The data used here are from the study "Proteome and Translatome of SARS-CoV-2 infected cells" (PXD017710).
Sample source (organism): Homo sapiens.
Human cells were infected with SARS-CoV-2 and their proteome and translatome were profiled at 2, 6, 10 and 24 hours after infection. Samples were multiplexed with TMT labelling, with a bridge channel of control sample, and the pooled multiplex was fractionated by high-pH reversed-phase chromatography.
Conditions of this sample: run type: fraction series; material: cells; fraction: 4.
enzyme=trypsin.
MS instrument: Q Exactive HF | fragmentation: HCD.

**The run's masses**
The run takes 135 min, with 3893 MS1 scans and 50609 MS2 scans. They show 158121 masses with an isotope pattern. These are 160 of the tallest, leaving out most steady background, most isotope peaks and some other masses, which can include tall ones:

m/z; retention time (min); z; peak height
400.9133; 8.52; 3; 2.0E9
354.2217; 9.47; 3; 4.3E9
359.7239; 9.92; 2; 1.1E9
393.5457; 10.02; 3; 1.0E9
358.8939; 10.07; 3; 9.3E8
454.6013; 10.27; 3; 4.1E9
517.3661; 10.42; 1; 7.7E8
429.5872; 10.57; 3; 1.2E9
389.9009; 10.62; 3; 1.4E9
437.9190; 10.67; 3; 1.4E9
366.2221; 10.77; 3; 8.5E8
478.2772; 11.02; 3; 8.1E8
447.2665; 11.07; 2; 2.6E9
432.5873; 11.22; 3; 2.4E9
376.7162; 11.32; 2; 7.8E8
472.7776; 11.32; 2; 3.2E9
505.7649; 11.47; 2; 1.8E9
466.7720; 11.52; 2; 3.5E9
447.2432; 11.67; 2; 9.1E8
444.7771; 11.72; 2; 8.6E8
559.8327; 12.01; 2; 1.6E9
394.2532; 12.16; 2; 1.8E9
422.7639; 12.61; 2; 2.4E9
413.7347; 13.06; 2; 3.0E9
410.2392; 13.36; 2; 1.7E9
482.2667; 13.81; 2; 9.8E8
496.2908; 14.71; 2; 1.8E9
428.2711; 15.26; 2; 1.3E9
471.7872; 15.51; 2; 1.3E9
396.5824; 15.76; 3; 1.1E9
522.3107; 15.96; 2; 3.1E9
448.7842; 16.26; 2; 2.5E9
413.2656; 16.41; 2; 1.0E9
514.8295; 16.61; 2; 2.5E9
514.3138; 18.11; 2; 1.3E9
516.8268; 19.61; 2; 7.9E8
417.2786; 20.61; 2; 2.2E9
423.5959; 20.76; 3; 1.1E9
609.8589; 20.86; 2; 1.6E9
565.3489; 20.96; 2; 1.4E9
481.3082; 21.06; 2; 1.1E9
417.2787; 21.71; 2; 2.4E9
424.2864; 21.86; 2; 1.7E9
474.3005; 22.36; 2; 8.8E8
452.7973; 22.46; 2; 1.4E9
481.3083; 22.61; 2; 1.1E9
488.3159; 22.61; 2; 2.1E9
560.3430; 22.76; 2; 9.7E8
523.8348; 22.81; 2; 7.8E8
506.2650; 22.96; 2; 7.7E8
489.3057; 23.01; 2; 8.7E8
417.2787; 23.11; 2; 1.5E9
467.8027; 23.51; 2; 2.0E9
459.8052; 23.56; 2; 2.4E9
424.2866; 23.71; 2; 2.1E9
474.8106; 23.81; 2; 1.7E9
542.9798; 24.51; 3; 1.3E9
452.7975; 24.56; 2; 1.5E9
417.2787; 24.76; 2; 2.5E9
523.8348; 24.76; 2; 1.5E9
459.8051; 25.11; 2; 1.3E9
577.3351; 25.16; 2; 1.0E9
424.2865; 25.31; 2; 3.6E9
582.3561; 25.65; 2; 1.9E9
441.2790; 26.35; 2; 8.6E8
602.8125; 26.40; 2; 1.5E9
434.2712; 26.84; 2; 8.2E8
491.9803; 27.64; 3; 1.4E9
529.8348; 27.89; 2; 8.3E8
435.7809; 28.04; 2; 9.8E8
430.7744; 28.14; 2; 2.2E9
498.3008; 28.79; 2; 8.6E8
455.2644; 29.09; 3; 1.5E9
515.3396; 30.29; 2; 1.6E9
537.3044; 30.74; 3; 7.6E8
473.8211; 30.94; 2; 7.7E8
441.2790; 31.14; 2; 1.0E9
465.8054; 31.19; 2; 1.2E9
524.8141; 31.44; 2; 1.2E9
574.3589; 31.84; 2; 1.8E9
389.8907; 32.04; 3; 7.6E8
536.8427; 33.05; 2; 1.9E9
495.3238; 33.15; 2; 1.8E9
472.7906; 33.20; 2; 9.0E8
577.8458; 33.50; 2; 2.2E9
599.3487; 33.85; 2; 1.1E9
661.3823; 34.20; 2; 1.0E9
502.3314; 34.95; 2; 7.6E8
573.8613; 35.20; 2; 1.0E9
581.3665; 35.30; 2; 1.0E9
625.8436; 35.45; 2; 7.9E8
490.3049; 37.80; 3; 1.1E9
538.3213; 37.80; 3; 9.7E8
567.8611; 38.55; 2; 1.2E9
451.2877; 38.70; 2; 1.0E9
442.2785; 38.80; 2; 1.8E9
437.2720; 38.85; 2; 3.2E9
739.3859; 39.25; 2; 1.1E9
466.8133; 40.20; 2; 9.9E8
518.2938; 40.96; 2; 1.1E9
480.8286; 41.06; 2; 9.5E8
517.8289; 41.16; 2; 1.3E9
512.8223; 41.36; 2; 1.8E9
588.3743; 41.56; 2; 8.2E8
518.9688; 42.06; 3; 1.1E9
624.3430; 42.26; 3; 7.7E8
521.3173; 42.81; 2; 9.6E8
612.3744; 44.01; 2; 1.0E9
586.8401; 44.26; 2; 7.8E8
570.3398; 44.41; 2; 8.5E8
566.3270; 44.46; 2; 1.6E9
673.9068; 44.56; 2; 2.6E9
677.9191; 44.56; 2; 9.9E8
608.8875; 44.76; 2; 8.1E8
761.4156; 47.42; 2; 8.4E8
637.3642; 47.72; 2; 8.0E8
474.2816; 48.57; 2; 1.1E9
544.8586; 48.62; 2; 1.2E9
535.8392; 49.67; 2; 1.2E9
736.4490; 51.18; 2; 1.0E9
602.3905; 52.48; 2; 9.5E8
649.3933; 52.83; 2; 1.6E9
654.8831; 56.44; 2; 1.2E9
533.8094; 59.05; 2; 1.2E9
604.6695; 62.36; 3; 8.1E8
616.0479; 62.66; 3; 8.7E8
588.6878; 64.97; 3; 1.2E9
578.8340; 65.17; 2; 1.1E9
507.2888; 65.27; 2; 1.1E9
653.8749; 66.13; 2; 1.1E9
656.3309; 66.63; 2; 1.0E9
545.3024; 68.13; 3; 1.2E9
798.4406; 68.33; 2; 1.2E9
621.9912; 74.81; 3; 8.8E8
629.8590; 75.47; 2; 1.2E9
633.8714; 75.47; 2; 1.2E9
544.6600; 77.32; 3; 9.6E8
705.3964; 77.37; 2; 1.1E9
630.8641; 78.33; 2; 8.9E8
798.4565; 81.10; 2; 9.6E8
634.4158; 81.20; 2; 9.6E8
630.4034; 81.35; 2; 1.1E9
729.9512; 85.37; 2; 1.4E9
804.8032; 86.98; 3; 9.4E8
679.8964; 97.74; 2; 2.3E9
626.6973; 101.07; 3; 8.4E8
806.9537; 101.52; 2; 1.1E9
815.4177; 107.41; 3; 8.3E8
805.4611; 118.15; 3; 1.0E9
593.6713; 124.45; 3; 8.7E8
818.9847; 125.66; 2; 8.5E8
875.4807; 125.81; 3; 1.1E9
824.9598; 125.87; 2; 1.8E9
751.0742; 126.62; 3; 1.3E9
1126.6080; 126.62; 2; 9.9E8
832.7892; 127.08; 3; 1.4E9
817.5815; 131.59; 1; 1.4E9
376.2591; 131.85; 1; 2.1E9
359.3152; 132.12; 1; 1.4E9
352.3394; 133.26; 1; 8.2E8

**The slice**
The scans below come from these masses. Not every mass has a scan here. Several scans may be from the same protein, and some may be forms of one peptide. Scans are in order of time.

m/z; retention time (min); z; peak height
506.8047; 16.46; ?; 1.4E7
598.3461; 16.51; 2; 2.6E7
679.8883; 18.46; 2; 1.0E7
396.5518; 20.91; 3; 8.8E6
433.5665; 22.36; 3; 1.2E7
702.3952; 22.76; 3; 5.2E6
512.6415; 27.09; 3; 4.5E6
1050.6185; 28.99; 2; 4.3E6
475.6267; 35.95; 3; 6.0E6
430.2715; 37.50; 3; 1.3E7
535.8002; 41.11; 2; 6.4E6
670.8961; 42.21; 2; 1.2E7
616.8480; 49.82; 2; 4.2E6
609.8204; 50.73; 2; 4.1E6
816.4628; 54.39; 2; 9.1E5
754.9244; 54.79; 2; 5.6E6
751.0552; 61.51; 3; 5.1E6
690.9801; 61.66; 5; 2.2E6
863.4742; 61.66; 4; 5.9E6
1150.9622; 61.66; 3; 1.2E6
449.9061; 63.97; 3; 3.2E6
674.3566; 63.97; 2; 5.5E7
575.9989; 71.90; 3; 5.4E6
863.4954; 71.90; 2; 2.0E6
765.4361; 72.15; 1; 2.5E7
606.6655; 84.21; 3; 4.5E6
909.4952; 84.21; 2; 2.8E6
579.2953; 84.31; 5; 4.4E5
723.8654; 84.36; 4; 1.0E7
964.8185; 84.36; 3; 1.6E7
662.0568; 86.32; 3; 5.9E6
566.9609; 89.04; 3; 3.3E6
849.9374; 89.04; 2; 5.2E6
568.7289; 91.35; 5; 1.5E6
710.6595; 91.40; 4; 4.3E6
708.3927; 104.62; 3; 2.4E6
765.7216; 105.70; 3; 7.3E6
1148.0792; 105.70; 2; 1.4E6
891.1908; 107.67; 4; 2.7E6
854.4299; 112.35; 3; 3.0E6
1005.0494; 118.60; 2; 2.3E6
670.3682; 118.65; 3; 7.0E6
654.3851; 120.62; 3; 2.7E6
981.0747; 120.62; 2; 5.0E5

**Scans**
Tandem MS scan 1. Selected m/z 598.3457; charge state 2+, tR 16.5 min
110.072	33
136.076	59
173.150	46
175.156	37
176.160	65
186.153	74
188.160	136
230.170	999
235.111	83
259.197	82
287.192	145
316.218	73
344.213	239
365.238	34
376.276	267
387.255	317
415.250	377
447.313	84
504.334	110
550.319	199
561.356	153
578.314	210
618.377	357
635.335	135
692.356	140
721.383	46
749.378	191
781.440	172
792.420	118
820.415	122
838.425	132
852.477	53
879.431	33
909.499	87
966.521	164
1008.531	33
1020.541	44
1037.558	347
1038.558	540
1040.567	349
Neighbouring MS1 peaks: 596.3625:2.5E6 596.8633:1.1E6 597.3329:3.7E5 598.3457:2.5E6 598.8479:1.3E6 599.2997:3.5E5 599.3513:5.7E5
Explained peaks:
ion	m/z
Y immonium	136.076
cleaved tag	230.170
a1	259.197
b1	287.192
a2	316.218
b2	344.213
y1	376.276
a3	387.255
b3	415.250
y2	447.313
y3	504.334
a4	550.319
y4	561.356
b4	578.314
y5	618.377
b5	635.335
b6	692.356
a7	721.383
b7	749.378
y6	781.440
a8	792.420
b8	820.415
y7	852.477
y8	909.499
Peptide call: [TMT6plex]-GGAYGGGAK[TMT6plex], confident, 99%
Protein: Presequence protease, mitochondrial (PITRM1, Q5JRX3)

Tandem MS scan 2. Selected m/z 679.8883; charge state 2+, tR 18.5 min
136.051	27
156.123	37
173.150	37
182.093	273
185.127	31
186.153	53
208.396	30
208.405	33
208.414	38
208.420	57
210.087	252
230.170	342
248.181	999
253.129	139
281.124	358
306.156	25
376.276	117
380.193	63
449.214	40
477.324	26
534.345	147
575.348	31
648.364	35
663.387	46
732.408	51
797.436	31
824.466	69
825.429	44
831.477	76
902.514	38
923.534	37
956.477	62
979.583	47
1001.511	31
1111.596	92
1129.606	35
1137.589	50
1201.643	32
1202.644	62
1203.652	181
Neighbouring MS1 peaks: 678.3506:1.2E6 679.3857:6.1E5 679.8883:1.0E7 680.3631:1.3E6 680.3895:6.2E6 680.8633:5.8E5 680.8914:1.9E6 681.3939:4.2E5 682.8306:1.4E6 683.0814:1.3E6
Explained peaks: none
Peptide call: none found

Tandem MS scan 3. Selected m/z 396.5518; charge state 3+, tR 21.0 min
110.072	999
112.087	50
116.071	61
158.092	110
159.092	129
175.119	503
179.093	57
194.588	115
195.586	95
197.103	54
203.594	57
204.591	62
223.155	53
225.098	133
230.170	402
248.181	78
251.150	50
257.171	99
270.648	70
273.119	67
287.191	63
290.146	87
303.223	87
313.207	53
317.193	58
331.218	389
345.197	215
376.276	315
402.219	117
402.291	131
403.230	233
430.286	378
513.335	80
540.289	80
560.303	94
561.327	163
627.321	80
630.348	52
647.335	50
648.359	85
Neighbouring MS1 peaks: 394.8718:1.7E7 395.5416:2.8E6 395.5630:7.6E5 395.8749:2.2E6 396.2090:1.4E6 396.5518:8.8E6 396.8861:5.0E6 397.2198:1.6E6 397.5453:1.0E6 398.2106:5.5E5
Explained peaks:
ion	m/z
H immonium	110.072
R-17 immonium	112.087
y1-17	158.092
y1	175.119
internal SH-28	197.103
internal HL-28	223.155
internal SH	225.098
cleaved tag	230.170
internal HL	251.150
y4(2+)	270.648
y2-17	273.119
y2	290.146
a1	303.223
b1	331.218
a2	402.291
y3	403.230
b2	430.286
y4	540.289
b3	561.327
y5	627.321
b4-18	630.348
b4	648.359
Peptide call: [TMT6plex]-TVMSHLDR, confident, 99%
Protein: N-acetyltaurine hydrolase (PTER, Q96BW5)

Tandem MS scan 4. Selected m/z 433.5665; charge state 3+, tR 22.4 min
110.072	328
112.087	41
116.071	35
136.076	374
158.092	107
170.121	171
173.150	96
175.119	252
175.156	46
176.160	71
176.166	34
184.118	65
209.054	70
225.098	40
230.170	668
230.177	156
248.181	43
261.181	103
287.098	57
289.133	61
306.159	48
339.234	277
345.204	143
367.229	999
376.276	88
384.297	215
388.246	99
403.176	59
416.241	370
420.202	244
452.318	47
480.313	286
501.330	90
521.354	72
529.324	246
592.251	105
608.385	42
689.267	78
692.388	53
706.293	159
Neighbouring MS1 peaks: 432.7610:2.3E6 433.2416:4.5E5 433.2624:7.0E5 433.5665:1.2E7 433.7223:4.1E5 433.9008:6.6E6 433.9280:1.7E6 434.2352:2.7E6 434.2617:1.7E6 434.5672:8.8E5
Explained peaks:
ion	m/z
H immonium	110.072
R-17 immonium	112.087
y1-17	158.092
y1	175.119
b1(2+)	184.118
cleaved tag	230.170
internal NGD	287.098
y2-17	289.133
y2	306.159
a1	339.234
b1	367.229
y3-17	403.176
y3	420.202
a2	452.318
b2	480.313
y5	592.251
y6-17	689.267
y6	706.293
Peptide call: [TMT6plex]-HLLNGDNMR, confident, 99%
Protein: Presequence protease, mitochondrial (PITRM1, Q5JRX3)

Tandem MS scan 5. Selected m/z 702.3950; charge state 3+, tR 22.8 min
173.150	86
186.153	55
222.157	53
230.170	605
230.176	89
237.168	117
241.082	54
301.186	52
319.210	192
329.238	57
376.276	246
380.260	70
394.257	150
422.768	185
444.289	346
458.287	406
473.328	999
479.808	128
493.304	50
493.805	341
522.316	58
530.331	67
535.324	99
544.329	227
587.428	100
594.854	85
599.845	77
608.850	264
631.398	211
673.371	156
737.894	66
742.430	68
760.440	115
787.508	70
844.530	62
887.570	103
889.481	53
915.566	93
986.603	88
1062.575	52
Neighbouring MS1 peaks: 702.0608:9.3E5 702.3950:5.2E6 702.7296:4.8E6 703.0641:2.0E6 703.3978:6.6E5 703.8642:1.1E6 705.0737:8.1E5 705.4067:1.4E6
Explained peaks:
ion	m/z
cleaved tag	230.170
y2(2+)	237.168
y1	376.276
b3(2+)	394.257
b4(2+)	422.768
b5(2+)	458.287
y2	473.328
b6(2+)	493.805
b7-18(2+)	535.324
b7(2+)	544.329
b1	587.428
b8-18(2+)	599.845
b8(2+)	608.850
y4	631.398
b9(2+)	673.371
b10(2+)	737.894
y5-18	742.430
y5	760.440
b3	787.508
b4	844.530
a5	887.570
y6	889.481
b5	915.566
b6	986.603
Peptide call: [TMT6plex]-K[TMT6plex]AEGAATEEEGTPK[TMT6plex], confident, 99%
Protein: Brain acid soluble protein 1 (BASP1, P80723)

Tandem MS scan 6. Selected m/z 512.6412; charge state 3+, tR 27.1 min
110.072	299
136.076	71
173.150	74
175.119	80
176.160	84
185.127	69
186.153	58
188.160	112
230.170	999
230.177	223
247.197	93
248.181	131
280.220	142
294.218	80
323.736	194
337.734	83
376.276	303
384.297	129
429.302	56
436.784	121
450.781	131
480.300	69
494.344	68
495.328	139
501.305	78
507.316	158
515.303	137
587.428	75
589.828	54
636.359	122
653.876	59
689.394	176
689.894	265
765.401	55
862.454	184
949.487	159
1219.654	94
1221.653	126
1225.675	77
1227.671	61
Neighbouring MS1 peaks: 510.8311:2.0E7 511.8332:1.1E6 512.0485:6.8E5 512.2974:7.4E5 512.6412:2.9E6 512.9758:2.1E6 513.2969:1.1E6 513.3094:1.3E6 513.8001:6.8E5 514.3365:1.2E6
Explained peaks:
ion	m/z
cleaved tag	230.170
b1(2+)	294.218
b2(2+)	337.734
y1	376.276
b4(2+)	450.781
y2	507.316
b5(2+)	515.303
b1	587.428
y3	636.359
y4	765.401
y5	862.454
y6	949.487
Peptide call: [TMT6plex]-K[TMT6plex]SPEEMK[TMT6plex], confident, 99%
Protein: E3 ubiquitin-protein ligase HUWE1 (HUWE1, Q7Z6Z7)

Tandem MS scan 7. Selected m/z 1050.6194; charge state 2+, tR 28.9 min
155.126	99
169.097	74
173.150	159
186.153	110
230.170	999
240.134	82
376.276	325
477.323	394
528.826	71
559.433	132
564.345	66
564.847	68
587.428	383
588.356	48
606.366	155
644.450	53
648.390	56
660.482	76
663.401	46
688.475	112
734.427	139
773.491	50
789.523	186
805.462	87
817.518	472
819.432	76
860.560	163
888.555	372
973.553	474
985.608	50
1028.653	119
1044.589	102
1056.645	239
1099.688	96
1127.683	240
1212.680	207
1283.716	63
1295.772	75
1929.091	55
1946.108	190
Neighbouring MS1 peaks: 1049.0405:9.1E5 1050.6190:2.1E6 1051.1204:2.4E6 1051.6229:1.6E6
Explained peaks:
ion	m/z
internal AP	169.097
cleaved tag	230.170
internal APA	240.134
y1	376.276
y2	477.323
a1	559.433
b7(2+)	564.345
b7(2+) isotope	564.847
b1	587.428
y3-18	588.356
y3	606.366
b9(2+)	648.390
a2	660.482
b2	688.475
y4	734.427
a3	789.523
y5	805.462
b3	817.518
a4	860.560
b4	888.555
y7	973.553
b5	985.608
a6	1028.653
y8	1044.589
b6	1056.645
a7	1099.688
b7	1127.683
y10	1212.680
y11	1283.716
b9	1295.772
Peptide call: [TMT6plex]-K[TMT6plex]TEAPAAPAAQETK[TMT6plex], confident, 99%
Protein: Brain acid soluble protein 1 (BASP1, P80723)

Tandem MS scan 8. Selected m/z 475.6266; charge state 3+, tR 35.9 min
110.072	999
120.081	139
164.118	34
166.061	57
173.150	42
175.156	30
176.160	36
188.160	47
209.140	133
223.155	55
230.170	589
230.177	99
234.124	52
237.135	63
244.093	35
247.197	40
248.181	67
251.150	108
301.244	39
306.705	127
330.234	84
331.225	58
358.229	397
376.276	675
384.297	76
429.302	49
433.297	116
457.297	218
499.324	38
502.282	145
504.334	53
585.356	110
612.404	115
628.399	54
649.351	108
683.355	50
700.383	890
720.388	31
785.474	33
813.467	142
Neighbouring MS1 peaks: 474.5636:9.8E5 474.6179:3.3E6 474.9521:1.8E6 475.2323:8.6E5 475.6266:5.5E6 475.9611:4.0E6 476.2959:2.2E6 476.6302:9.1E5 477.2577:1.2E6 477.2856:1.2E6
Explained peaks:
ion	m/z
H immonium	110.072
internal HV-28	209.140
internal LH-28	223.155
cleaved tag	230.170
internal HV	237.135
internal QD	244.093
internal LH	251.150
y3(2+)	306.705
a1	330.234
b1	358.229
y1	376.276
a2	429.302
b2	457.297
b3	585.356
y3	612.404
b4-17	683.355
b4	700.383
a5	785.474
b5	813.467
Peptide call: [TMT6plex]-QVQDLHVK[TMT6plex], confident, 98%
Protein: Protein Hook homolog 1 (HOOK1, Q9UJC3)

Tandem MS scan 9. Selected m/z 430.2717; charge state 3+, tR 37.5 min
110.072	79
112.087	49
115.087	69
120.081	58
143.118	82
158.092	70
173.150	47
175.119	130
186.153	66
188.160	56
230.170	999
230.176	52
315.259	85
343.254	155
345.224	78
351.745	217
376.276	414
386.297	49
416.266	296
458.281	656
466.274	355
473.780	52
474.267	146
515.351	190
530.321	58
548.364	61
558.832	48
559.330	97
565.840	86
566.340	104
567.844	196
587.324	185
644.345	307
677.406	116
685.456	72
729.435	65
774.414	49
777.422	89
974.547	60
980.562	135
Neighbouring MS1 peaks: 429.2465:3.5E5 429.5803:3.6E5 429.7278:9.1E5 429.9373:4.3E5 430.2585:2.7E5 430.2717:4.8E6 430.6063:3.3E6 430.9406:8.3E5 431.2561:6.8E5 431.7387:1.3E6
Explained peaks:
ion	m/z
R-17 immonium	112.087
cleaved tag	230.170
a1	315.259
b1	343.254
y4(2+)	351.745
y1	376.276
y5(2+)	416.266
b2	458.281
y6(2+)	473.780
y2-17	515.351
a3	559.330
b3	587.324
b4	644.345
y4-17	685.456
Peptide call: [TMT6plex]-LDEGLRK[TMT6plex], confident, 99%
Protein: E3 ubiquitin-protein ligase HUWE1 (HUWE1, Q7Z6Z7)

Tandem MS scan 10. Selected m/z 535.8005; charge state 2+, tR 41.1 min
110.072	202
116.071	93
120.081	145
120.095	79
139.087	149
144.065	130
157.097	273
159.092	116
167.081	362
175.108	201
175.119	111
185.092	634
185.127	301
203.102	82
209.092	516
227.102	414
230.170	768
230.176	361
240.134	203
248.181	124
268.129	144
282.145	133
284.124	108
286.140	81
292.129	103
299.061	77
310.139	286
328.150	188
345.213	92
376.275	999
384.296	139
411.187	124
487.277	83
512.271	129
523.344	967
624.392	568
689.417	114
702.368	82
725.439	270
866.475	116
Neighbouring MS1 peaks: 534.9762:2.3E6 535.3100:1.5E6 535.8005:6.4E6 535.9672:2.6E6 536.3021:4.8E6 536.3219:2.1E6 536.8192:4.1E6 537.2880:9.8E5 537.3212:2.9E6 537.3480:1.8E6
Explained peaks:
ion	m/z
a1	116.071
F immonium	120.081
b1	144.065
b2-18	227.102
cleaved tag	230.170
b3-18	328.150
y1	376.275
y2	523.344
y3	624.392
y4	725.439
Peptide call: [Acetyl]-TTTTTFK[TMT6plex], confident, 99%
Protein: Jupiter microtubule associated homolog 1 (JPT1, Q9UK76)

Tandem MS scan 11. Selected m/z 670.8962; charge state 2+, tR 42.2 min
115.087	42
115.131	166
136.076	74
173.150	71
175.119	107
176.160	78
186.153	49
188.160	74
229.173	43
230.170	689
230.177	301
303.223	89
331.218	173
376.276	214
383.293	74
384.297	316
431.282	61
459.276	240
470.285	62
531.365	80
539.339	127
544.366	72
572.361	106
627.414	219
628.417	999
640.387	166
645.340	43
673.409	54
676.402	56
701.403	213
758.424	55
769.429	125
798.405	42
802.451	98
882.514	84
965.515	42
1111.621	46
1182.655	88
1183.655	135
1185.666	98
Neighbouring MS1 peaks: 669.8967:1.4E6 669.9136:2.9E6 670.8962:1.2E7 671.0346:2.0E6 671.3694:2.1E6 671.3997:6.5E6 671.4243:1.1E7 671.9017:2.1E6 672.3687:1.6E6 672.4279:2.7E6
Explained peaks:
ion	m/z
Y immonium	136.076
cleaved tag	230.170
a1	303.223
b1	331.218
y1	376.276
a2	431.282
b2	459.276
y2	539.339
a3	544.366
b3	572.361
y3	640.387
a4	673.409
b4	701.403
y4	769.429
b5	802.451
y5	882.514
b6	965.515
Peptide call: [TMT6plex]-TQLETYK[TMT6plex], confident, 99%
Protein: Protein Hook homolog 1 (HOOK1, Q9UJC3)

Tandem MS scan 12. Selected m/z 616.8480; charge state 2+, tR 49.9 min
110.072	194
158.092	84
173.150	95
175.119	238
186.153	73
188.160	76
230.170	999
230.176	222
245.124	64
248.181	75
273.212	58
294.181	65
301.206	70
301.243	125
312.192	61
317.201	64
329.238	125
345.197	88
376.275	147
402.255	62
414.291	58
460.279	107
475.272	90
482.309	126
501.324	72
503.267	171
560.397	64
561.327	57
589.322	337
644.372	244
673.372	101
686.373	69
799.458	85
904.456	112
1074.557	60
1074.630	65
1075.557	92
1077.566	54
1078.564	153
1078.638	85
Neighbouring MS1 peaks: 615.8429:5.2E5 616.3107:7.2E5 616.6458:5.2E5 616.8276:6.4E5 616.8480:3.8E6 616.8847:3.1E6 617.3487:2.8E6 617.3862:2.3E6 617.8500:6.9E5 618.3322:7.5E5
Explained peaks:
ion	m/z
y1-17	158.092
y1	175.119
cleaved tag	230.170
y2-17	245.124
internal PLT-18	294.181
a1	301.243
internal PLT	312.192
b1	329.238
b2	460.279
a3	561.327
b3	589.322
y6	644.372
b4	686.373
b5	799.458
y8	904.456
Peptide call: [TMT6plex]-VMEPLTASR, confident, 99%
Protein: Suppressor of SWI4 1 homolog (PPAN, Q9NQ55)

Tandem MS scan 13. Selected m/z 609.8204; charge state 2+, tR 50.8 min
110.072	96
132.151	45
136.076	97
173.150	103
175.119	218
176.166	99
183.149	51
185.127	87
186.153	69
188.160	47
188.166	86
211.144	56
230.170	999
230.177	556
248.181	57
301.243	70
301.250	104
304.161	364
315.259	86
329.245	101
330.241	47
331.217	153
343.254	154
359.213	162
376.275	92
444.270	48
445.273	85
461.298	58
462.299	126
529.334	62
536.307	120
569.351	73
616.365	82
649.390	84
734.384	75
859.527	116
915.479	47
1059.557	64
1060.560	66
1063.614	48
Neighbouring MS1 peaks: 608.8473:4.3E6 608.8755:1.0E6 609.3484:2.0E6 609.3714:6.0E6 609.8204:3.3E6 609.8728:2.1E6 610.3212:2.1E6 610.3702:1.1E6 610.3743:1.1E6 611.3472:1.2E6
Explained peaks:
ion	m/z
y1	175.119
cleaved tag	230.170
y2	304.161
a1	315.259
b1	343.254
b2	529.334
b3	616.365
b6	915.479
Peptide call: [TMT6plex]-LWSPSDER, probable, 95%
Protein: Sortilin-related receptor (SORL1, Q92673)

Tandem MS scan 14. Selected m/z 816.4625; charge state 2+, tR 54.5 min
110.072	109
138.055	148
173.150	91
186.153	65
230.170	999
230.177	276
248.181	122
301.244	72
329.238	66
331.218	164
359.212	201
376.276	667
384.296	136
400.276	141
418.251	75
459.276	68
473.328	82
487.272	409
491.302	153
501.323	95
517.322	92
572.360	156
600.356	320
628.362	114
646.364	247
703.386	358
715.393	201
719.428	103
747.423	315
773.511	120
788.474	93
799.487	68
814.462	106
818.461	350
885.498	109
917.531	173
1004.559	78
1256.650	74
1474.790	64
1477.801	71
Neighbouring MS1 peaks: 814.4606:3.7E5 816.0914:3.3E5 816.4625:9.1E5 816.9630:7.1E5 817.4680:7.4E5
Explained peaks:
ion	m/z
H immonium	110.072
cleaved tag	230.170
a1	331.218
b1	359.212
y1	376.276
a2	459.276
b2	487.272
y2	491.302
a3	572.360
b3	600.356
y3	628.362
y4	715.393
a4	719.428
b4	747.423
y5	814.462
b5	818.461
y6	885.498
b6	917.531
b7	1004.559
b9	1256.650
Peptide call: [TMT6plex]-EQLFAVSHDK[TMT6plex], confident, 99%
Protein: Presequence protease, mitochondrial (PITRM1, Q5JRX3)

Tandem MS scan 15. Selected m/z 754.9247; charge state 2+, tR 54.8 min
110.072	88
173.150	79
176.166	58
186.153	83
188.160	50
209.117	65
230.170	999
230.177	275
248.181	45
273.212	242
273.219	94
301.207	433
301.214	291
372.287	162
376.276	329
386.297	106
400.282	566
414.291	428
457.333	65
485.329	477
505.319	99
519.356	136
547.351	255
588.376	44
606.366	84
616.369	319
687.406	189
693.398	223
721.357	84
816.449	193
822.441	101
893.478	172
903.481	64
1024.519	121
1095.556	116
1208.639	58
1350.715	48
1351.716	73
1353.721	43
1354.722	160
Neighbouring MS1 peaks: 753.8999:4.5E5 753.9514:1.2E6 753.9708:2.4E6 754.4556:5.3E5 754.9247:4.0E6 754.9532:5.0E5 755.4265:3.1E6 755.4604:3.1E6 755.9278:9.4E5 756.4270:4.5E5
Explained peaks:
ion	m/z
cleaved tag	230.170
a1	273.212
b1	301.207
y1	376.276
a2	386.297
b2	414.291
a3	457.333
b3	485.329
y2	505.319
a4	588.376
y3	606.366
b4	616.369
b5	687.406
y4	693.398
b6	816.449
y5	822.441
y6	893.478
b7	903.481
y7	1024.519
y8	1095.556
y9	1208.639
Peptide call: [TMT6plex]-ALAMAESTEK[TMT6plex], confident, 99%
Protein: E3 ubiquitin-protein ligase HUWE1 (HUWE1, Q7Z6Z7)

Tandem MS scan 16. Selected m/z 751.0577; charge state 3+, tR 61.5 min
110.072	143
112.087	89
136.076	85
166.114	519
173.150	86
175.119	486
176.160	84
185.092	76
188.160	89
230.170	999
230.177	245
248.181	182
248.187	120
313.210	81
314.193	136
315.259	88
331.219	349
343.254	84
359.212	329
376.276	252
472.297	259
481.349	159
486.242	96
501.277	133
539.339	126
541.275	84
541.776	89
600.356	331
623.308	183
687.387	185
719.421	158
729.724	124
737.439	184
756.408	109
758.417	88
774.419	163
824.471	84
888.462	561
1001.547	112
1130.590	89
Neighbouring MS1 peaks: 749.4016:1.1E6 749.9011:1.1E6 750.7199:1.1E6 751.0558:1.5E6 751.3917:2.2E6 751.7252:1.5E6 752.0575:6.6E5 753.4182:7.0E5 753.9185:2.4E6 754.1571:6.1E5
Explained peaks:
ion	m/z
R-17 immonium	112.087
y2(2+)	166.114
y1	175.119
cleaved tag	230.170
y2-18	313.210
y2-17	314.193
y2	331.219
b1	359.212
b2	472.297
y4-17	486.242
b3	600.356
b4	687.387
precursor-64(3+)	729.724
b5-18	756.408
b5	774.419
b6	888.462
b7	1001.547
b8	1130.590
Peptide call: [TMT6plex]-EIQSSNLETAM[Oxidation]SVIGDRR, confident, 99%
Protein: Huntingtin-interacting protein K (HYPK, Q9NX55)

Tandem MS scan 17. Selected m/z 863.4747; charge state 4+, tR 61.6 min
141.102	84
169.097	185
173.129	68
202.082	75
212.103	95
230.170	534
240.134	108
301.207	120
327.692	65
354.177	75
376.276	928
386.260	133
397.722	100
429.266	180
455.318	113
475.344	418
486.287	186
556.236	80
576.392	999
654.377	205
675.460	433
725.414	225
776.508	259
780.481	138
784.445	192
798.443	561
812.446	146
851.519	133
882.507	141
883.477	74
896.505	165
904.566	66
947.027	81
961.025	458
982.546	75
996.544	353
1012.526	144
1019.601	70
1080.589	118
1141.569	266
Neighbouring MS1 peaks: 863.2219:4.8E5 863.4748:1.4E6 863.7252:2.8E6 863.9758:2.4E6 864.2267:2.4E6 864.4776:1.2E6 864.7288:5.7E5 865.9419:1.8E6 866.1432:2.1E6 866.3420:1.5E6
Explained peaks:
ion	m/z
internal PA-28	141.102
internal PA	169.097
internal NS	202.082
cleaved tag	230.170
internal PAA	240.134
b1	301.207
internal QGPA	354.177
y1	376.276
b2	429.266
internal PK[TMT6plex]	455.318
y2	475.344
b3	486.287
internal PAANSD	556.236
y3	576.392
b5	654.377
y4	675.460
b6	725.414
y5	776.508
internal PK[TMT6plex]PVE	780.481
b12(2+)	798.443
b7	812.446
internal PK[TMT6plex]PVEA	851.519
b8	883.477
b14(2+)	896.505
y6	904.566
b15(2+)	961.025
b16(2+)	996.544
b9	1012.526
y7	1019.601
b18(2+)	1080.589
b10	1141.569
Peptide call: [TMT6plex]-AQGPAASAEEPK[TMT6plex]PVEAPAANSDQTVTVK[TMT6plex], confident, 99%
Protein: Brain acid soluble protein 1 (BASP1, P80723)

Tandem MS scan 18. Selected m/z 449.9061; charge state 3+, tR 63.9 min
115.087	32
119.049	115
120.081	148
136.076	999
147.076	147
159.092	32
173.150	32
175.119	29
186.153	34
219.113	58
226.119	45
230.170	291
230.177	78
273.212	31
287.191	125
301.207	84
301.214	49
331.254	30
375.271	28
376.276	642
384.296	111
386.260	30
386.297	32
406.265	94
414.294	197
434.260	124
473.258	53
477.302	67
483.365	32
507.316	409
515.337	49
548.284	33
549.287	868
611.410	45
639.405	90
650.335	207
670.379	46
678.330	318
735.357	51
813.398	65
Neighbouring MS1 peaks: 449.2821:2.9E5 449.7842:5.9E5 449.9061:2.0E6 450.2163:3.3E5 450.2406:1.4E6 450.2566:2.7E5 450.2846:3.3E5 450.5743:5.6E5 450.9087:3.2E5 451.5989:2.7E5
Explained peaks:
ion	m/z
F immonium	120.081
Y immonium	136.076
cleaved tag	230.170
b1	287.191
y1	376.276
a2	406.265
b2	434.260
y2	507.316
b3	549.287
a4	650.335
y3	670.379
b4	678.330
Peptide call: [TMT6plex]-GFDEYMK[TMT6plex], confident, 99%
Protein: Fatty acid-binding protein 5 (FABP5, Q01469)

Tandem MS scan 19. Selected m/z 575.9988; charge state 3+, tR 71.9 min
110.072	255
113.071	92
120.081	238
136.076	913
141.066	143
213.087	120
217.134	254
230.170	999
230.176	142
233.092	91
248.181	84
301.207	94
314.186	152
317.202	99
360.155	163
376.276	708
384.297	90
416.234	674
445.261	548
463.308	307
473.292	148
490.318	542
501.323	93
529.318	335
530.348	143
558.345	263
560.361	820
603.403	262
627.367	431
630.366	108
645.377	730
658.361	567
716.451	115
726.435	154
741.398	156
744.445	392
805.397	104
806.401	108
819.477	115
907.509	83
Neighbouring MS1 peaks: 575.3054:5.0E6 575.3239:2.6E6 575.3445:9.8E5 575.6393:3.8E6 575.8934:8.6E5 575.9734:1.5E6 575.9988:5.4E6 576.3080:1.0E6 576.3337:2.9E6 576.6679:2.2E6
Explained peaks:
ion	m/z
Y immonium	136.076
cleaved tag	230.170
b1	317.202
y1	376.276
b2	445.261
y2-17	473.292
y2	490.318
a3	530.348
b3	558.345
y3	603.403
b4-18	627.367
b4	645.377
a5	716.451
b5-18	726.435
b5	744.445
y5	819.477
b6	907.509
Peptide call: [TMT6plex]-SQISVYSELNK[TMT6plex], confident, 99%
Protein: Nucleolar protein 11 (NOL11, Q9H8H0)
Likely also present: [TMT6plex]-ADIEM[Oxidation]PFDPSK[TMT6plex] [z=3] - b2 416.234, y2 463.308, b3 529.318, y3 560.361, b4 658.361, b5 805.397

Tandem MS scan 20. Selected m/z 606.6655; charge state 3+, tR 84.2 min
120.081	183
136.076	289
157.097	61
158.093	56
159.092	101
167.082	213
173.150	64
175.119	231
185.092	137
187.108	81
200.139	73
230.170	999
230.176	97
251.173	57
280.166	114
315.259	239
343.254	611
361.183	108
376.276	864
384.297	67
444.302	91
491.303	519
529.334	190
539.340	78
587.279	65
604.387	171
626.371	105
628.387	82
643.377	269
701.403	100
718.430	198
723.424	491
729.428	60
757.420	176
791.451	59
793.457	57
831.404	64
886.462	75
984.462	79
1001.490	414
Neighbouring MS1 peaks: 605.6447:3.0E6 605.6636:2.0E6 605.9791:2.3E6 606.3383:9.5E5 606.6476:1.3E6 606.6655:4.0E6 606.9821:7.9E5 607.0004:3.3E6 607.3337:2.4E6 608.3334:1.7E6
Explained peaks:
ion	m/z
W immonium	159.092
cleaved tag	230.170
a1	315.259
b1	343.254
y1	376.276
y2	491.303
b2	529.334
y3	604.387
b3	643.377
y4-17	701.403
y4	718.430
a4	729.428
b4	757.420
b5	886.462
b6-17	984.462
b6	1001.490
Peptide call: [TMT6plex]-IWNNEDVNLDK[TMT6plex], confident, 99%
Protein: Nucleolar protein 11 (NOL11, Q9H8H0)

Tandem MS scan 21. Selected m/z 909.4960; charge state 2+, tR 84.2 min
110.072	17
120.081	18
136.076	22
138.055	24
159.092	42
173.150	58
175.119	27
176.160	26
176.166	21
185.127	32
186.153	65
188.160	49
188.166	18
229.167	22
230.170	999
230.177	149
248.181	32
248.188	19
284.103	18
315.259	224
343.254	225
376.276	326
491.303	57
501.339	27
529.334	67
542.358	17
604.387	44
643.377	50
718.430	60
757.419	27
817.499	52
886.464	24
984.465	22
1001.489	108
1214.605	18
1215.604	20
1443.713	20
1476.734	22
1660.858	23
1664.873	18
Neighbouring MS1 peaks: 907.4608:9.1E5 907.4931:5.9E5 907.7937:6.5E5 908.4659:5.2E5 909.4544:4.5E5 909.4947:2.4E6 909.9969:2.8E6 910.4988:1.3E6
The same neutral mass as scan 20, at another charge and at about the same time. Recurring here: scan 20's b3, b4, b5, b6, y1, y2, y3 and y4.
Explained peaks:
ion	m/z
W immonium	159.092
cleaved tag	230.170
a1	315.259
b1	343.254
y1	376.276
y2	491.303
a2	501.339
b2	529.334
y3	604.387
b3	643.377
y4	718.430
b4	757.419
y5	817.499
b5	886.464
b6-17	984.465
b6	1001.489
b8	1214.605
b8 isotope	1215.604
Peptide call: [TMT6plex]-IWNNEDVNLDK[TMT6plex], confident, 99%
Protein: Nucleolar protein 11 (NOL11, Q9H8H0)

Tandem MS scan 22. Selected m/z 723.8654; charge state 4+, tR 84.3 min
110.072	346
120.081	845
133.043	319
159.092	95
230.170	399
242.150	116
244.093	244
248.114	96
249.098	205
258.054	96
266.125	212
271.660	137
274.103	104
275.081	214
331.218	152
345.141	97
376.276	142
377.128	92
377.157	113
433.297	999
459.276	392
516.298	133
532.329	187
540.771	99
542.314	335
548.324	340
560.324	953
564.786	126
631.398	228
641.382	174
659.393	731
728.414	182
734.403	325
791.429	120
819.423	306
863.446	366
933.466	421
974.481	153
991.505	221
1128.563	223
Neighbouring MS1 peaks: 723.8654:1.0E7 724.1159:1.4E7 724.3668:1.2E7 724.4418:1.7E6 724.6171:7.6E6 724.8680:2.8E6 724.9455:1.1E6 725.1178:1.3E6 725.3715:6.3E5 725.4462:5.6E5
Explained peaks:
ion	m/z
H immonium	110.072
F immonium	120.081
C(cam) immonium	133.043
W immonium	159.092
cleaved tag	230.170
internal GAL	242.150
internal DGA	244.093
internal QH	266.125
internal TDG	274.103
internal C[Carbamidomethyl]N	275.081
b1	331.218
internal TDGA	345.141
y1	376.276
y2	433.297
b2	459.276
a3	532.329
b3-18	542.314
y3	548.324
b3	560.324
y7(2+)	564.786
a4	631.398
b4-18	641.382
b4	659.393
y4	734.403
a5	791.429
b5	819.423
y5	863.446
b6	933.466
y6-17	974.481
y6	991.505
y7	1128.563
Peptide call: [TMT6plex]-TQTVC[Carbamidomethyl]NFTDGALVQHQEWDGK[TMT6plex], confident, 99%
Protein: Fatty acid-binding protein 5 (FABP5, Q01469) (or a close relative)

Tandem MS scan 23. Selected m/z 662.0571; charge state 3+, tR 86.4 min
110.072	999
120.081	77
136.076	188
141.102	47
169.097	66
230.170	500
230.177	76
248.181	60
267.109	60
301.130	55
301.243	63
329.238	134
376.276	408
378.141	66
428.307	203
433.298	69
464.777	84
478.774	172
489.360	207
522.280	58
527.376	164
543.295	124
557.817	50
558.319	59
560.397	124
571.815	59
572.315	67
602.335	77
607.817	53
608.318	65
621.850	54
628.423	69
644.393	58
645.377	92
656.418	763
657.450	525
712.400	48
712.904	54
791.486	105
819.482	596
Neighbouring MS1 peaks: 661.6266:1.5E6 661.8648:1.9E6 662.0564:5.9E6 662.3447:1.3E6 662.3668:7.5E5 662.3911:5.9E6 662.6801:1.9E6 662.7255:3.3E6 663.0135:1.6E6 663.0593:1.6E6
Explained peaks:
ion	m/z
H immonium	110.072
Y immonium	136.076
internal PA-28	141.102
internal PA	169.097
cleaved tag	230.170
internal HE	267.109
internal YH	301.130
a1	301.243
b1	329.238
y1	376.276
b2	428.307
b6(2+)	478.774
y2	489.360
b3	527.376
b7(2+)	543.295
y3	560.397
b8(2+)	607.817
b8(2+) isotope	608.318
a4	628.423
b4	656.418
y4	657.450
a5	791.486
b5	819.482
Peptide call: [TMT6plex]-VVVEYHEELPALK[TMT6plex], confident, 99%
Protein: Nuclear cap-binding protein subunit 3 (NCBP3, Q53F19)

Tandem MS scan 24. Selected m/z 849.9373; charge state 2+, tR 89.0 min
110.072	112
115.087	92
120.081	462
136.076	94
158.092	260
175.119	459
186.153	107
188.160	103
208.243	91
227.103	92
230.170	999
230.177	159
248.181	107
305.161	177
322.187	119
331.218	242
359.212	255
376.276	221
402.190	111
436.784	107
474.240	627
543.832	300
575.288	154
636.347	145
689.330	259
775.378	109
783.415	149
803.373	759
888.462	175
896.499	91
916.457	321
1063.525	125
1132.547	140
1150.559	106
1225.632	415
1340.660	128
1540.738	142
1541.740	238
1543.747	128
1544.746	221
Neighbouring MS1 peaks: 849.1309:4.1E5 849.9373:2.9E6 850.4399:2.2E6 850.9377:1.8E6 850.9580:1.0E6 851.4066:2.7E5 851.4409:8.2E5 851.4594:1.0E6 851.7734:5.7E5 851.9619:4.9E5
Explained peaks:
ion	m/z
F immonium	120.081
y1-17	158.092
y1	175.119
cleaved tag	230.170
y2-17	305.161
y2	322.187
a1	331.218
b1	359.212
b2	474.240
b3	575.288
y5	636.347
b4	689.330
a5	775.378
y6	783.415
b5	803.373
a6	888.462
y7	896.499
b6	916.457
b7	1063.525
b8-18	1132.547
b8	1150.559
y10	1225.632
y11	1340.660
Peptide call: [TMT6plex]-EDTNNLFSVQFR, confident, 99%
Protein: Presequence protease, mitochondrial (PITRM1, Q5JRX3)

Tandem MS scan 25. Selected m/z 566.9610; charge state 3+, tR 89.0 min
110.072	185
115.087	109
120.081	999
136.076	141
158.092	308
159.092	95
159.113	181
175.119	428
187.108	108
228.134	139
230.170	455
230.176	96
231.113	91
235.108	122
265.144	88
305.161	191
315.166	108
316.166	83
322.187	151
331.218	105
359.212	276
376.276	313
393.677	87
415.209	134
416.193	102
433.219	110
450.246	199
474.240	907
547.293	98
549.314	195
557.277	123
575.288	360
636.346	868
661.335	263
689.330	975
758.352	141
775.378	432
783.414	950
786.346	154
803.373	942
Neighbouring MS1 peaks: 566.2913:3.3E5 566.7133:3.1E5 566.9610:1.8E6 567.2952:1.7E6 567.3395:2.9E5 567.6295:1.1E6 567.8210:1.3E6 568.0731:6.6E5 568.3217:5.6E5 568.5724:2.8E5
Same neutral mass as scan 24, in a different charge state and at about the same time. Shared peaks include scan 24's b2, b3, b4, b5, y1, y2, y5 and y6.
Explained peaks:
ion	m/z
F immonium	120.081
y1-17	158.092
internal SV-28	159.113
y1	175.119
internal SV	187.108
internal NL	228.134
cleaved tag	230.170
internal FS	235.108
y2-17	305.161
internal SVQ	315.166
y2	322.187
a1	331.218
b1	359.212
y3-17	433.219
y3	450.246
b2	474.240
a3	547.293
y4	549.314
b3-18	557.277
b3	575.288
y5	636.346
a4	661.335
b4	689.330
a5	775.378
y6	783.414
b5-17	786.346
b5	803.373
Peptide call: [TMT6plex]-EDTNNLFSVQFR, confident, 99%
Protein: Presequence protease, mitochondrial (PITRM1, Q5JRX3)

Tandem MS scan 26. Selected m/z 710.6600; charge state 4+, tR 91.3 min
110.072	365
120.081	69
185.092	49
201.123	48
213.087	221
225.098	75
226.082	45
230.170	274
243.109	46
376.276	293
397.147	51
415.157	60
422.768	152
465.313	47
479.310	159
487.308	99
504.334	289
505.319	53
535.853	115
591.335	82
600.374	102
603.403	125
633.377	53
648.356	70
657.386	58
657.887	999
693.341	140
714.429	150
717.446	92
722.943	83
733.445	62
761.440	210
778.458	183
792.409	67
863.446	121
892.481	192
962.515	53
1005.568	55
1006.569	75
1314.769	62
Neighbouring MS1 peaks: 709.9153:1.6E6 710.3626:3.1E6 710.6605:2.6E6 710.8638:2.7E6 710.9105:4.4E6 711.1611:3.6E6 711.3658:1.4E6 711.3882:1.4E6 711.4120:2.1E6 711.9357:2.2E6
Explained peaks:
ion	m/z
internal PD-28	185.092
internal PD	213.087
cleaved tag	230.170
internal NQ	243.109
y1	376.276
b3(2+)	422.768
b4(2+)	479.310
y2-17	487.308
y2	504.334
b5(2+)	535.853
b6(2+)	600.374
y3	603.403
b7(2+)	657.887
b8(2+)	714.429
y4	717.446
b9(2+)	778.458
b7	1314.769
Peptide call: [TMT6plex]-K[TMT6plex]QELIEDLQPDINQNVQK[TMT6plex], confident, 99%
Protein: Protein Hook homolog 1 (HOOK1, Q9UJC3)

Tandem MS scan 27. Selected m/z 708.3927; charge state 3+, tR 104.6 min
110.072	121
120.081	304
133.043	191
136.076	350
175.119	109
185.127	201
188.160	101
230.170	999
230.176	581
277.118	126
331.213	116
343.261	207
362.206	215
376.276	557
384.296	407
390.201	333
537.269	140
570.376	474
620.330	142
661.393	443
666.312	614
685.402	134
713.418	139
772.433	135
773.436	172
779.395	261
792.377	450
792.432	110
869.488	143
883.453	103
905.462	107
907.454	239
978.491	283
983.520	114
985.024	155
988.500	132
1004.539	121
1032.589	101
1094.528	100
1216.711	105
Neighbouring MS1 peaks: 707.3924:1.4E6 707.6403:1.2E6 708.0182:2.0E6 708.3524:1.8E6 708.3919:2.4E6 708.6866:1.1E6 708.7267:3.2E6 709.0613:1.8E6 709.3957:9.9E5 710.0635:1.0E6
Explained peaks:
ion	m/z
F immonium	120.081
C(cam) immonium	133.043
cleaved tag	230.170
y3(2+)	331.213
a1	362.206
y1	376.276
b1	390.201
b2	537.269
b3	666.312
y4-17	773.436
b4	779.395
b5	907.454
b6	978.491
y6	1032.589
y8	1216.711
Peptide call: [TMT6plex]-C[Carbamidomethyl]FELQALLEEERK[TMT6plex], confident, 99%
Protein: Sarcolemmal membrane-associated protein (SLMAP, Q14BN4)

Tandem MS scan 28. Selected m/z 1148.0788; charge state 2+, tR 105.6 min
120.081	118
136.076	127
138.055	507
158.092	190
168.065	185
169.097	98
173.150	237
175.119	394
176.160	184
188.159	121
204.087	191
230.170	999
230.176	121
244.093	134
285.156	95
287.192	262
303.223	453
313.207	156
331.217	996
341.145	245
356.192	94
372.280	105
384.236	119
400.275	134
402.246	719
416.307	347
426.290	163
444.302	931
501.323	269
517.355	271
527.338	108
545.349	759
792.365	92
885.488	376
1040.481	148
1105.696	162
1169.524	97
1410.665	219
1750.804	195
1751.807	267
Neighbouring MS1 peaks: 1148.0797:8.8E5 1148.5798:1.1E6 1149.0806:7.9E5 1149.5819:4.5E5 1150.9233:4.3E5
Explained peaks:
ion	m/z
F immonium	120.081
y1-17	158.092
internal PA	169.097
y1	175.119
cleaved tag	230.170
internal DQ	244.093
a1	303.223
b1	331.217
internal PAGD	341.145
y3-18	384.236
y3	402.246
a2	416.307
b2-18	426.290
b2	444.302
a3	517.355
b3-18	527.338
b3	545.349
y7	792.365
b7	885.488
y9	1040.481
y10	1169.524
y12	1410.665
y16	1750.804
y16 isotope	1751.807
Peptide call: [TMT6plex]-TLTPAGDLQETFSGMDQVR, confident, 99%
Protein: Presequence protease, mitochondrial (PITRM1, Q5JRX3)

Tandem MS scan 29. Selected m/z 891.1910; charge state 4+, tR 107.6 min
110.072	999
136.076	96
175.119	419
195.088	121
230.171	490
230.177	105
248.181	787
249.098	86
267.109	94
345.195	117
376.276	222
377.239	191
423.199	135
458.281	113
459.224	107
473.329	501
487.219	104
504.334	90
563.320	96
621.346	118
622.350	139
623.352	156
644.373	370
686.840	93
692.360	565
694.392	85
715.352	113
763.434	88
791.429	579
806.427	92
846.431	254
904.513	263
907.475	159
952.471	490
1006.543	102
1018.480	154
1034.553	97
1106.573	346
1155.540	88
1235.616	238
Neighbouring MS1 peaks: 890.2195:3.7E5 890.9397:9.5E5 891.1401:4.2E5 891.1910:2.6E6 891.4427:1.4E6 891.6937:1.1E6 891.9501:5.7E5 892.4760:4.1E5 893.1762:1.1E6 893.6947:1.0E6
Explained peaks: none
Peptide call: none found

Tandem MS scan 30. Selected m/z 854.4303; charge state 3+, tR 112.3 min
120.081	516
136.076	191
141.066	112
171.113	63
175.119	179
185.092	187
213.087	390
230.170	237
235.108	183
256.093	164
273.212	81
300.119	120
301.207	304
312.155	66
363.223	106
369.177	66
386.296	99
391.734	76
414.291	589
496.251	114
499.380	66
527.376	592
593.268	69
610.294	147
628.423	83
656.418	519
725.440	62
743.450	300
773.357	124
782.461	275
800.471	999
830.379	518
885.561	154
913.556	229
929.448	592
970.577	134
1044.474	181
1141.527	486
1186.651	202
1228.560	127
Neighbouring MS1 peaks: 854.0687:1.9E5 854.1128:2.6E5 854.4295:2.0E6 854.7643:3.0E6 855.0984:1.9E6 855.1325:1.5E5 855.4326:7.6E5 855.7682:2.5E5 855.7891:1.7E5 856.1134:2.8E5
Explained peaks:
ion	m/z
F immonium	120.081
Y immonium	136.076
internal GL	171.113
y1	175.119
internal SP	185.092
internal PD	213.087
cleaved tag	230.170
internal FS	235.108
a1	273.212
internal SPD	300.119
b1	301.207
internal PDV	312.155
internal PDVG	369.177
a2	386.296
b2	414.291
y4	496.251
a3	499.380
b3	527.376
y5-17	593.268
y5	610.294
a4	628.423
b4	656.418
b5-18	725.440
b5	743.450
y6	773.357
b6-18	782.461
b6	800.471
y7	830.379
a7	885.561
b7	913.556
y8	929.448
b8	970.577
y9	1044.474
y10	1141.527
b10	1186.651
y11	1228.560
Peptide call: [TMT6plex]-ALIESGLGTDFSPDVGYNGYTR, confident, 99%
Protein: Presequence protease, mitochondrial (PITRM1, Q5JRX3)

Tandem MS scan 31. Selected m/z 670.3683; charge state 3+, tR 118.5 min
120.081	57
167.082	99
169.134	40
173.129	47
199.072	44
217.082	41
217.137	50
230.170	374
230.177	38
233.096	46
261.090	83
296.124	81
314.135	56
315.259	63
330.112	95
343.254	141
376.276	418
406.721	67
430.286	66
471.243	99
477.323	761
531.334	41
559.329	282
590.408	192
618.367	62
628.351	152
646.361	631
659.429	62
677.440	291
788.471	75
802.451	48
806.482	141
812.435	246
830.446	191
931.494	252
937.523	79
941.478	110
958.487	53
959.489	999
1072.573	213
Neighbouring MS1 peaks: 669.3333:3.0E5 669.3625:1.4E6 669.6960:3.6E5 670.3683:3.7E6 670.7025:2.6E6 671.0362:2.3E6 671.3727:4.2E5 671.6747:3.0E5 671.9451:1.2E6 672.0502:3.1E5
Explained peaks:
ion	m/z
internal SE-18	199.072
internal SE	217.082
cleaved tag	230.170
internal ME-28	233.096
internal ME	261.090
internal ESP-18	296.124
internal ESP	314.135
a1	315.259
b1	343.254
y1	376.276
b2	430.286
y2	477.323
a3	531.334
b3	559.329
y3	590.408
a4	618.367
b4-18	628.351
b4	646.361
y4-18	659.429
y4	677.440
y5-18	788.471
a6	802.451
y5	806.482
b6-18	812.435
b6	830.446
a7	931.494
y6	937.523
b7-18	941.478
b7	959.489
b8	1072.573
Peptide call: [TMT6plex]-ISESPSEIMESLTK[TMT6plex], confident, 99%
Protein: E3 ubiquitin-protein ligase HUWE1 (HUWE1, Q7Z6Z7)

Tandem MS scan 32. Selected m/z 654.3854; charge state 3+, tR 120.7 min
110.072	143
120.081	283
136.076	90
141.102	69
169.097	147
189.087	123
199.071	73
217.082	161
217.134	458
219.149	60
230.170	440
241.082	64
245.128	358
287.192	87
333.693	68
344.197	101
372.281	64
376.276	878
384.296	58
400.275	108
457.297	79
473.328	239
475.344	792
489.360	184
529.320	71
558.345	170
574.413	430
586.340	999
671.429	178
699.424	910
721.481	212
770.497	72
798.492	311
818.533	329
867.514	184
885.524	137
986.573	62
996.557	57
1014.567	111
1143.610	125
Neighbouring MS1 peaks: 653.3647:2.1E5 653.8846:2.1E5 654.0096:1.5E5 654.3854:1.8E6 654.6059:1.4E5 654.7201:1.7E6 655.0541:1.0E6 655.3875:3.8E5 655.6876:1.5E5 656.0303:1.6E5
Explained peaks:
ion	m/z
F immonium	120.081
internal SE-28	189.087
internal SE-18	199.071
internal SE	217.082
internal PF-28	217.134
cleaved tag	230.170
internal PF	245.128
b1	287.192
internal PFV	344.197
a2	372.281
y1	376.276
b2	400.275
b3	457.297
y2	475.344
a4	558.345
y3	574.413
b4	586.340
a5	671.429
b5	699.424
y4	721.481
a6	770.497
b6	798.492
y5	818.533
b7-18	867.514
b7	885.524
a8	986.573
b8-18	996.557
b8	1014.567
b9	1143.610
Peptide call: [TMT6plex]-GIGELVSEEPFVVK[TMT6plex], confident, 99%
Protein: Exonuclease 3'-5' domain-containing protein 2 (EXD2, Q9NVH0)

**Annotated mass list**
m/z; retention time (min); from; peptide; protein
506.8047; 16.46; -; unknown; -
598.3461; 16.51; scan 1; [TMT6plex]-GGAYGGGAK[TMT6plex]; PITRM1
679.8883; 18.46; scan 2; unknown; -
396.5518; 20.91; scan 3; [TMT6plex]-TVMSHLDR; PTER
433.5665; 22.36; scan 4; [TMT6plex]-HLLNGDNMR; PITRM1
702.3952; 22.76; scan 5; [TMT6plex]-K[TMT6plex]AEGAATEEEGTPK[TMT6plex]; BASP1
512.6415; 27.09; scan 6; [TMT6plex]-K[TMT6plex]SPEEMK[TMT6plex]; HUWE1
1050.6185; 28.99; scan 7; [TMT6plex]-K[TMT6plex]TEAPAAPAAQETK[TMT6plex]; BASP1
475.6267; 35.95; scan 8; [TMT6plex]-QVQDLHVK[TMT6plex]; HOOK1
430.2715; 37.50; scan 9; [TMT6plex]-LDEGLRK[TMT6plex]; HUWE1
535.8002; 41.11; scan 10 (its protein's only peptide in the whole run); [Acetyl]-TTTTTFK[TMT6plex]; JPT1 (rests on one peptide)
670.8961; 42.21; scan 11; [TMT6plex]-TQLETYK[TMT6plex]; HOOK1
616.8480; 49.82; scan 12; [TMT6plex]-VMEPLTASR; PPAN
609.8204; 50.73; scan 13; [TMT6plex]-LWSPSDER; SORL1
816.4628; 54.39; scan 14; [TMT6plex]-EQLFAVSHDK[TMT6plex]; PITRM1
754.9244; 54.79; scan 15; [TMT6plex]-ALAMAESTEK[TMT6plex]; HUWE1
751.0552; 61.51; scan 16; [TMT6plex]-EIQSSNLETAM[Oxidation]SVIGDRR; HYPK
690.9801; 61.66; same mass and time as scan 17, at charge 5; [TMT6plex]-AQGPAASAEEPK[TMT6plex]PVEAPAANSDQTVTVK[TMT6plex]; BASP1
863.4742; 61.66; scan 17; [TMT6plex]-AQGPAASAEEPK[TMT6plex]PVEAPAANSDQTVTVK[TMT6plex]; BASP1
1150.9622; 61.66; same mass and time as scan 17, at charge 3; [TMT6plex]-AQGPAASAEEPK[TMT6plex]PVEAPAANSDQTVTVK[TMT6plex]; BASP1
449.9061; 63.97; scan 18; [TMT6plex]-GFDEYMK[TMT6plex]; FABP5
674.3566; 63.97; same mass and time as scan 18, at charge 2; [TMT6plex]-GFDEYMK[TMT6plex]; FABP5
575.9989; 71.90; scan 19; [TMT6plex]-SQISVYSELNK[TMT6plex]; NOL11
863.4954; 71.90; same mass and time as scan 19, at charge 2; [TMT6plex]-SQISVYSELNK[TMT6plex]; NOL11
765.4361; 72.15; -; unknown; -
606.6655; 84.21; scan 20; [TMT6plex]-IWNNEDVNLDK[TMT6plex]; NOL11
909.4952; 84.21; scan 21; [TMT6plex]-IWNNEDVNLDK[TMT6plex]; NOL11
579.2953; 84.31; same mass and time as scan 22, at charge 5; [TMT6plex]-TQTVC[Carbamidomethyl]NFTDGALVQHQEWDGK[TMT6plex]; FABP5 (or a close relative)
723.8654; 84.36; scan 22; [TMT6plex]-TQTVC[Carbamidomethyl]NFTDGALVQHQEWDGK[TMT6plex]; FABP5 (or a close relative)
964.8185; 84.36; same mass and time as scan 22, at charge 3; [TMT6plex]-TQTVC[Carbamidomethyl]NFTDGALVQHQEWDGK[TMT6plex]; FABP5 (or a close relative)
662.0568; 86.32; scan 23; [TMT6plex]-VVVEYHEELPALK[TMT6plex]; NCBP3
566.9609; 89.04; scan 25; [TMT6plex]-EDTNNLFSVQFR; PITRM1
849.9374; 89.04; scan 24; [TMT6plex]-EDTNNLFSVQFR; PITRM1
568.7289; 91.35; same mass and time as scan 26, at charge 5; [TMT6plex]-K[TMT6plex]QELIEDLQPDINQNVQK[TMT6plex]; HOOK1
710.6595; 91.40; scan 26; [TMT6plex]-K[TMT6plex]QELIEDLQPDINQNVQK[TMT6plex]; HOOK1
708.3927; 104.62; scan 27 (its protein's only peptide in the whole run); [TMT6plex]-C[Carbamidomethyl]FELQALLEEERK[TMT6plex]; SLMAP (rests on one peptide)
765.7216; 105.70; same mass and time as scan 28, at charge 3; [TMT6plex]-TLTPAGDLQETFSGMDQVR; PITRM1
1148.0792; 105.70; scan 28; [TMT6plex]-TLTPAGDLQETFSGMDQVR; PITRM1
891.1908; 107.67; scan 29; unknown; -
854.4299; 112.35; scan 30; [TMT6plex]-ALIESGLGTDFSPDVGYNGYTR; PITRM1
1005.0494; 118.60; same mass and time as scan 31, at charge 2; [TMT6plex]-ISESPSEIMESLTK[TMT6plex]; HUWE1
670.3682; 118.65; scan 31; [TMT6plex]-ISESPSEIMESLTK[TMT6plex]; HUWE1
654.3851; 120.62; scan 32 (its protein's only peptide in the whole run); [TMT6plex]-GIGELVSEEPFVVK[TMT6plex]; EXD2 (rests on one peptide)
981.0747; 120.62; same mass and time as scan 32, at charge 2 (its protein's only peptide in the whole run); [TMT6plex]-GIGELVSEEPFVVK[TMT6plex]; EXD2 (rests on one peptide)

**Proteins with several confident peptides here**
- Scans 1, 4, 14, 24, 25, 28 and 30: 6 peptides of Presequence protease, mitochondrial (PITRM1, Q5JRX3). These scans cover residues 82-93, 364-385, 729-747, 771-779, 903-911 and 991-1000 of its 1037 residues.
- Scans 5, 7 and 17: 3 peptides of Brain acid soluble protein 1 (BASP1, P80723). These scans cover residues 25-38, 150-163 and 199-226 of its 227 residues.
- Scans 6, 9, 15 and 31: 4 peptides of E3 ubiquitin-protein ligase HUWE1 (HUWE1, Q7Z6Z7). These scans cover residues 232-245, 2163-2172, 4008-4014 and 4037-4043 of its 4374 residues.
- Scans 8, 11 and 26: 3 peptides of Protein Hook homolog 1 (HOOK1, Q9UJC3). These scans cover residues 369-375, 377-384 and 567-584 of its 728 residues.
- Scans 18 and 22: 2 peptides of Fatty acid-binding protein 5 (FABP5, Q01469). These scans cover residues 18-24 and 83-103 of its 135 residues. 1 of the peptides could also come from a close relative.
- Scans 19, 20 and 21: 2 peptides of Nucleolar protein 11 (NOL11, Q9H8H0). These scans cover residues 89-99 and 680-690 of its 719 residues.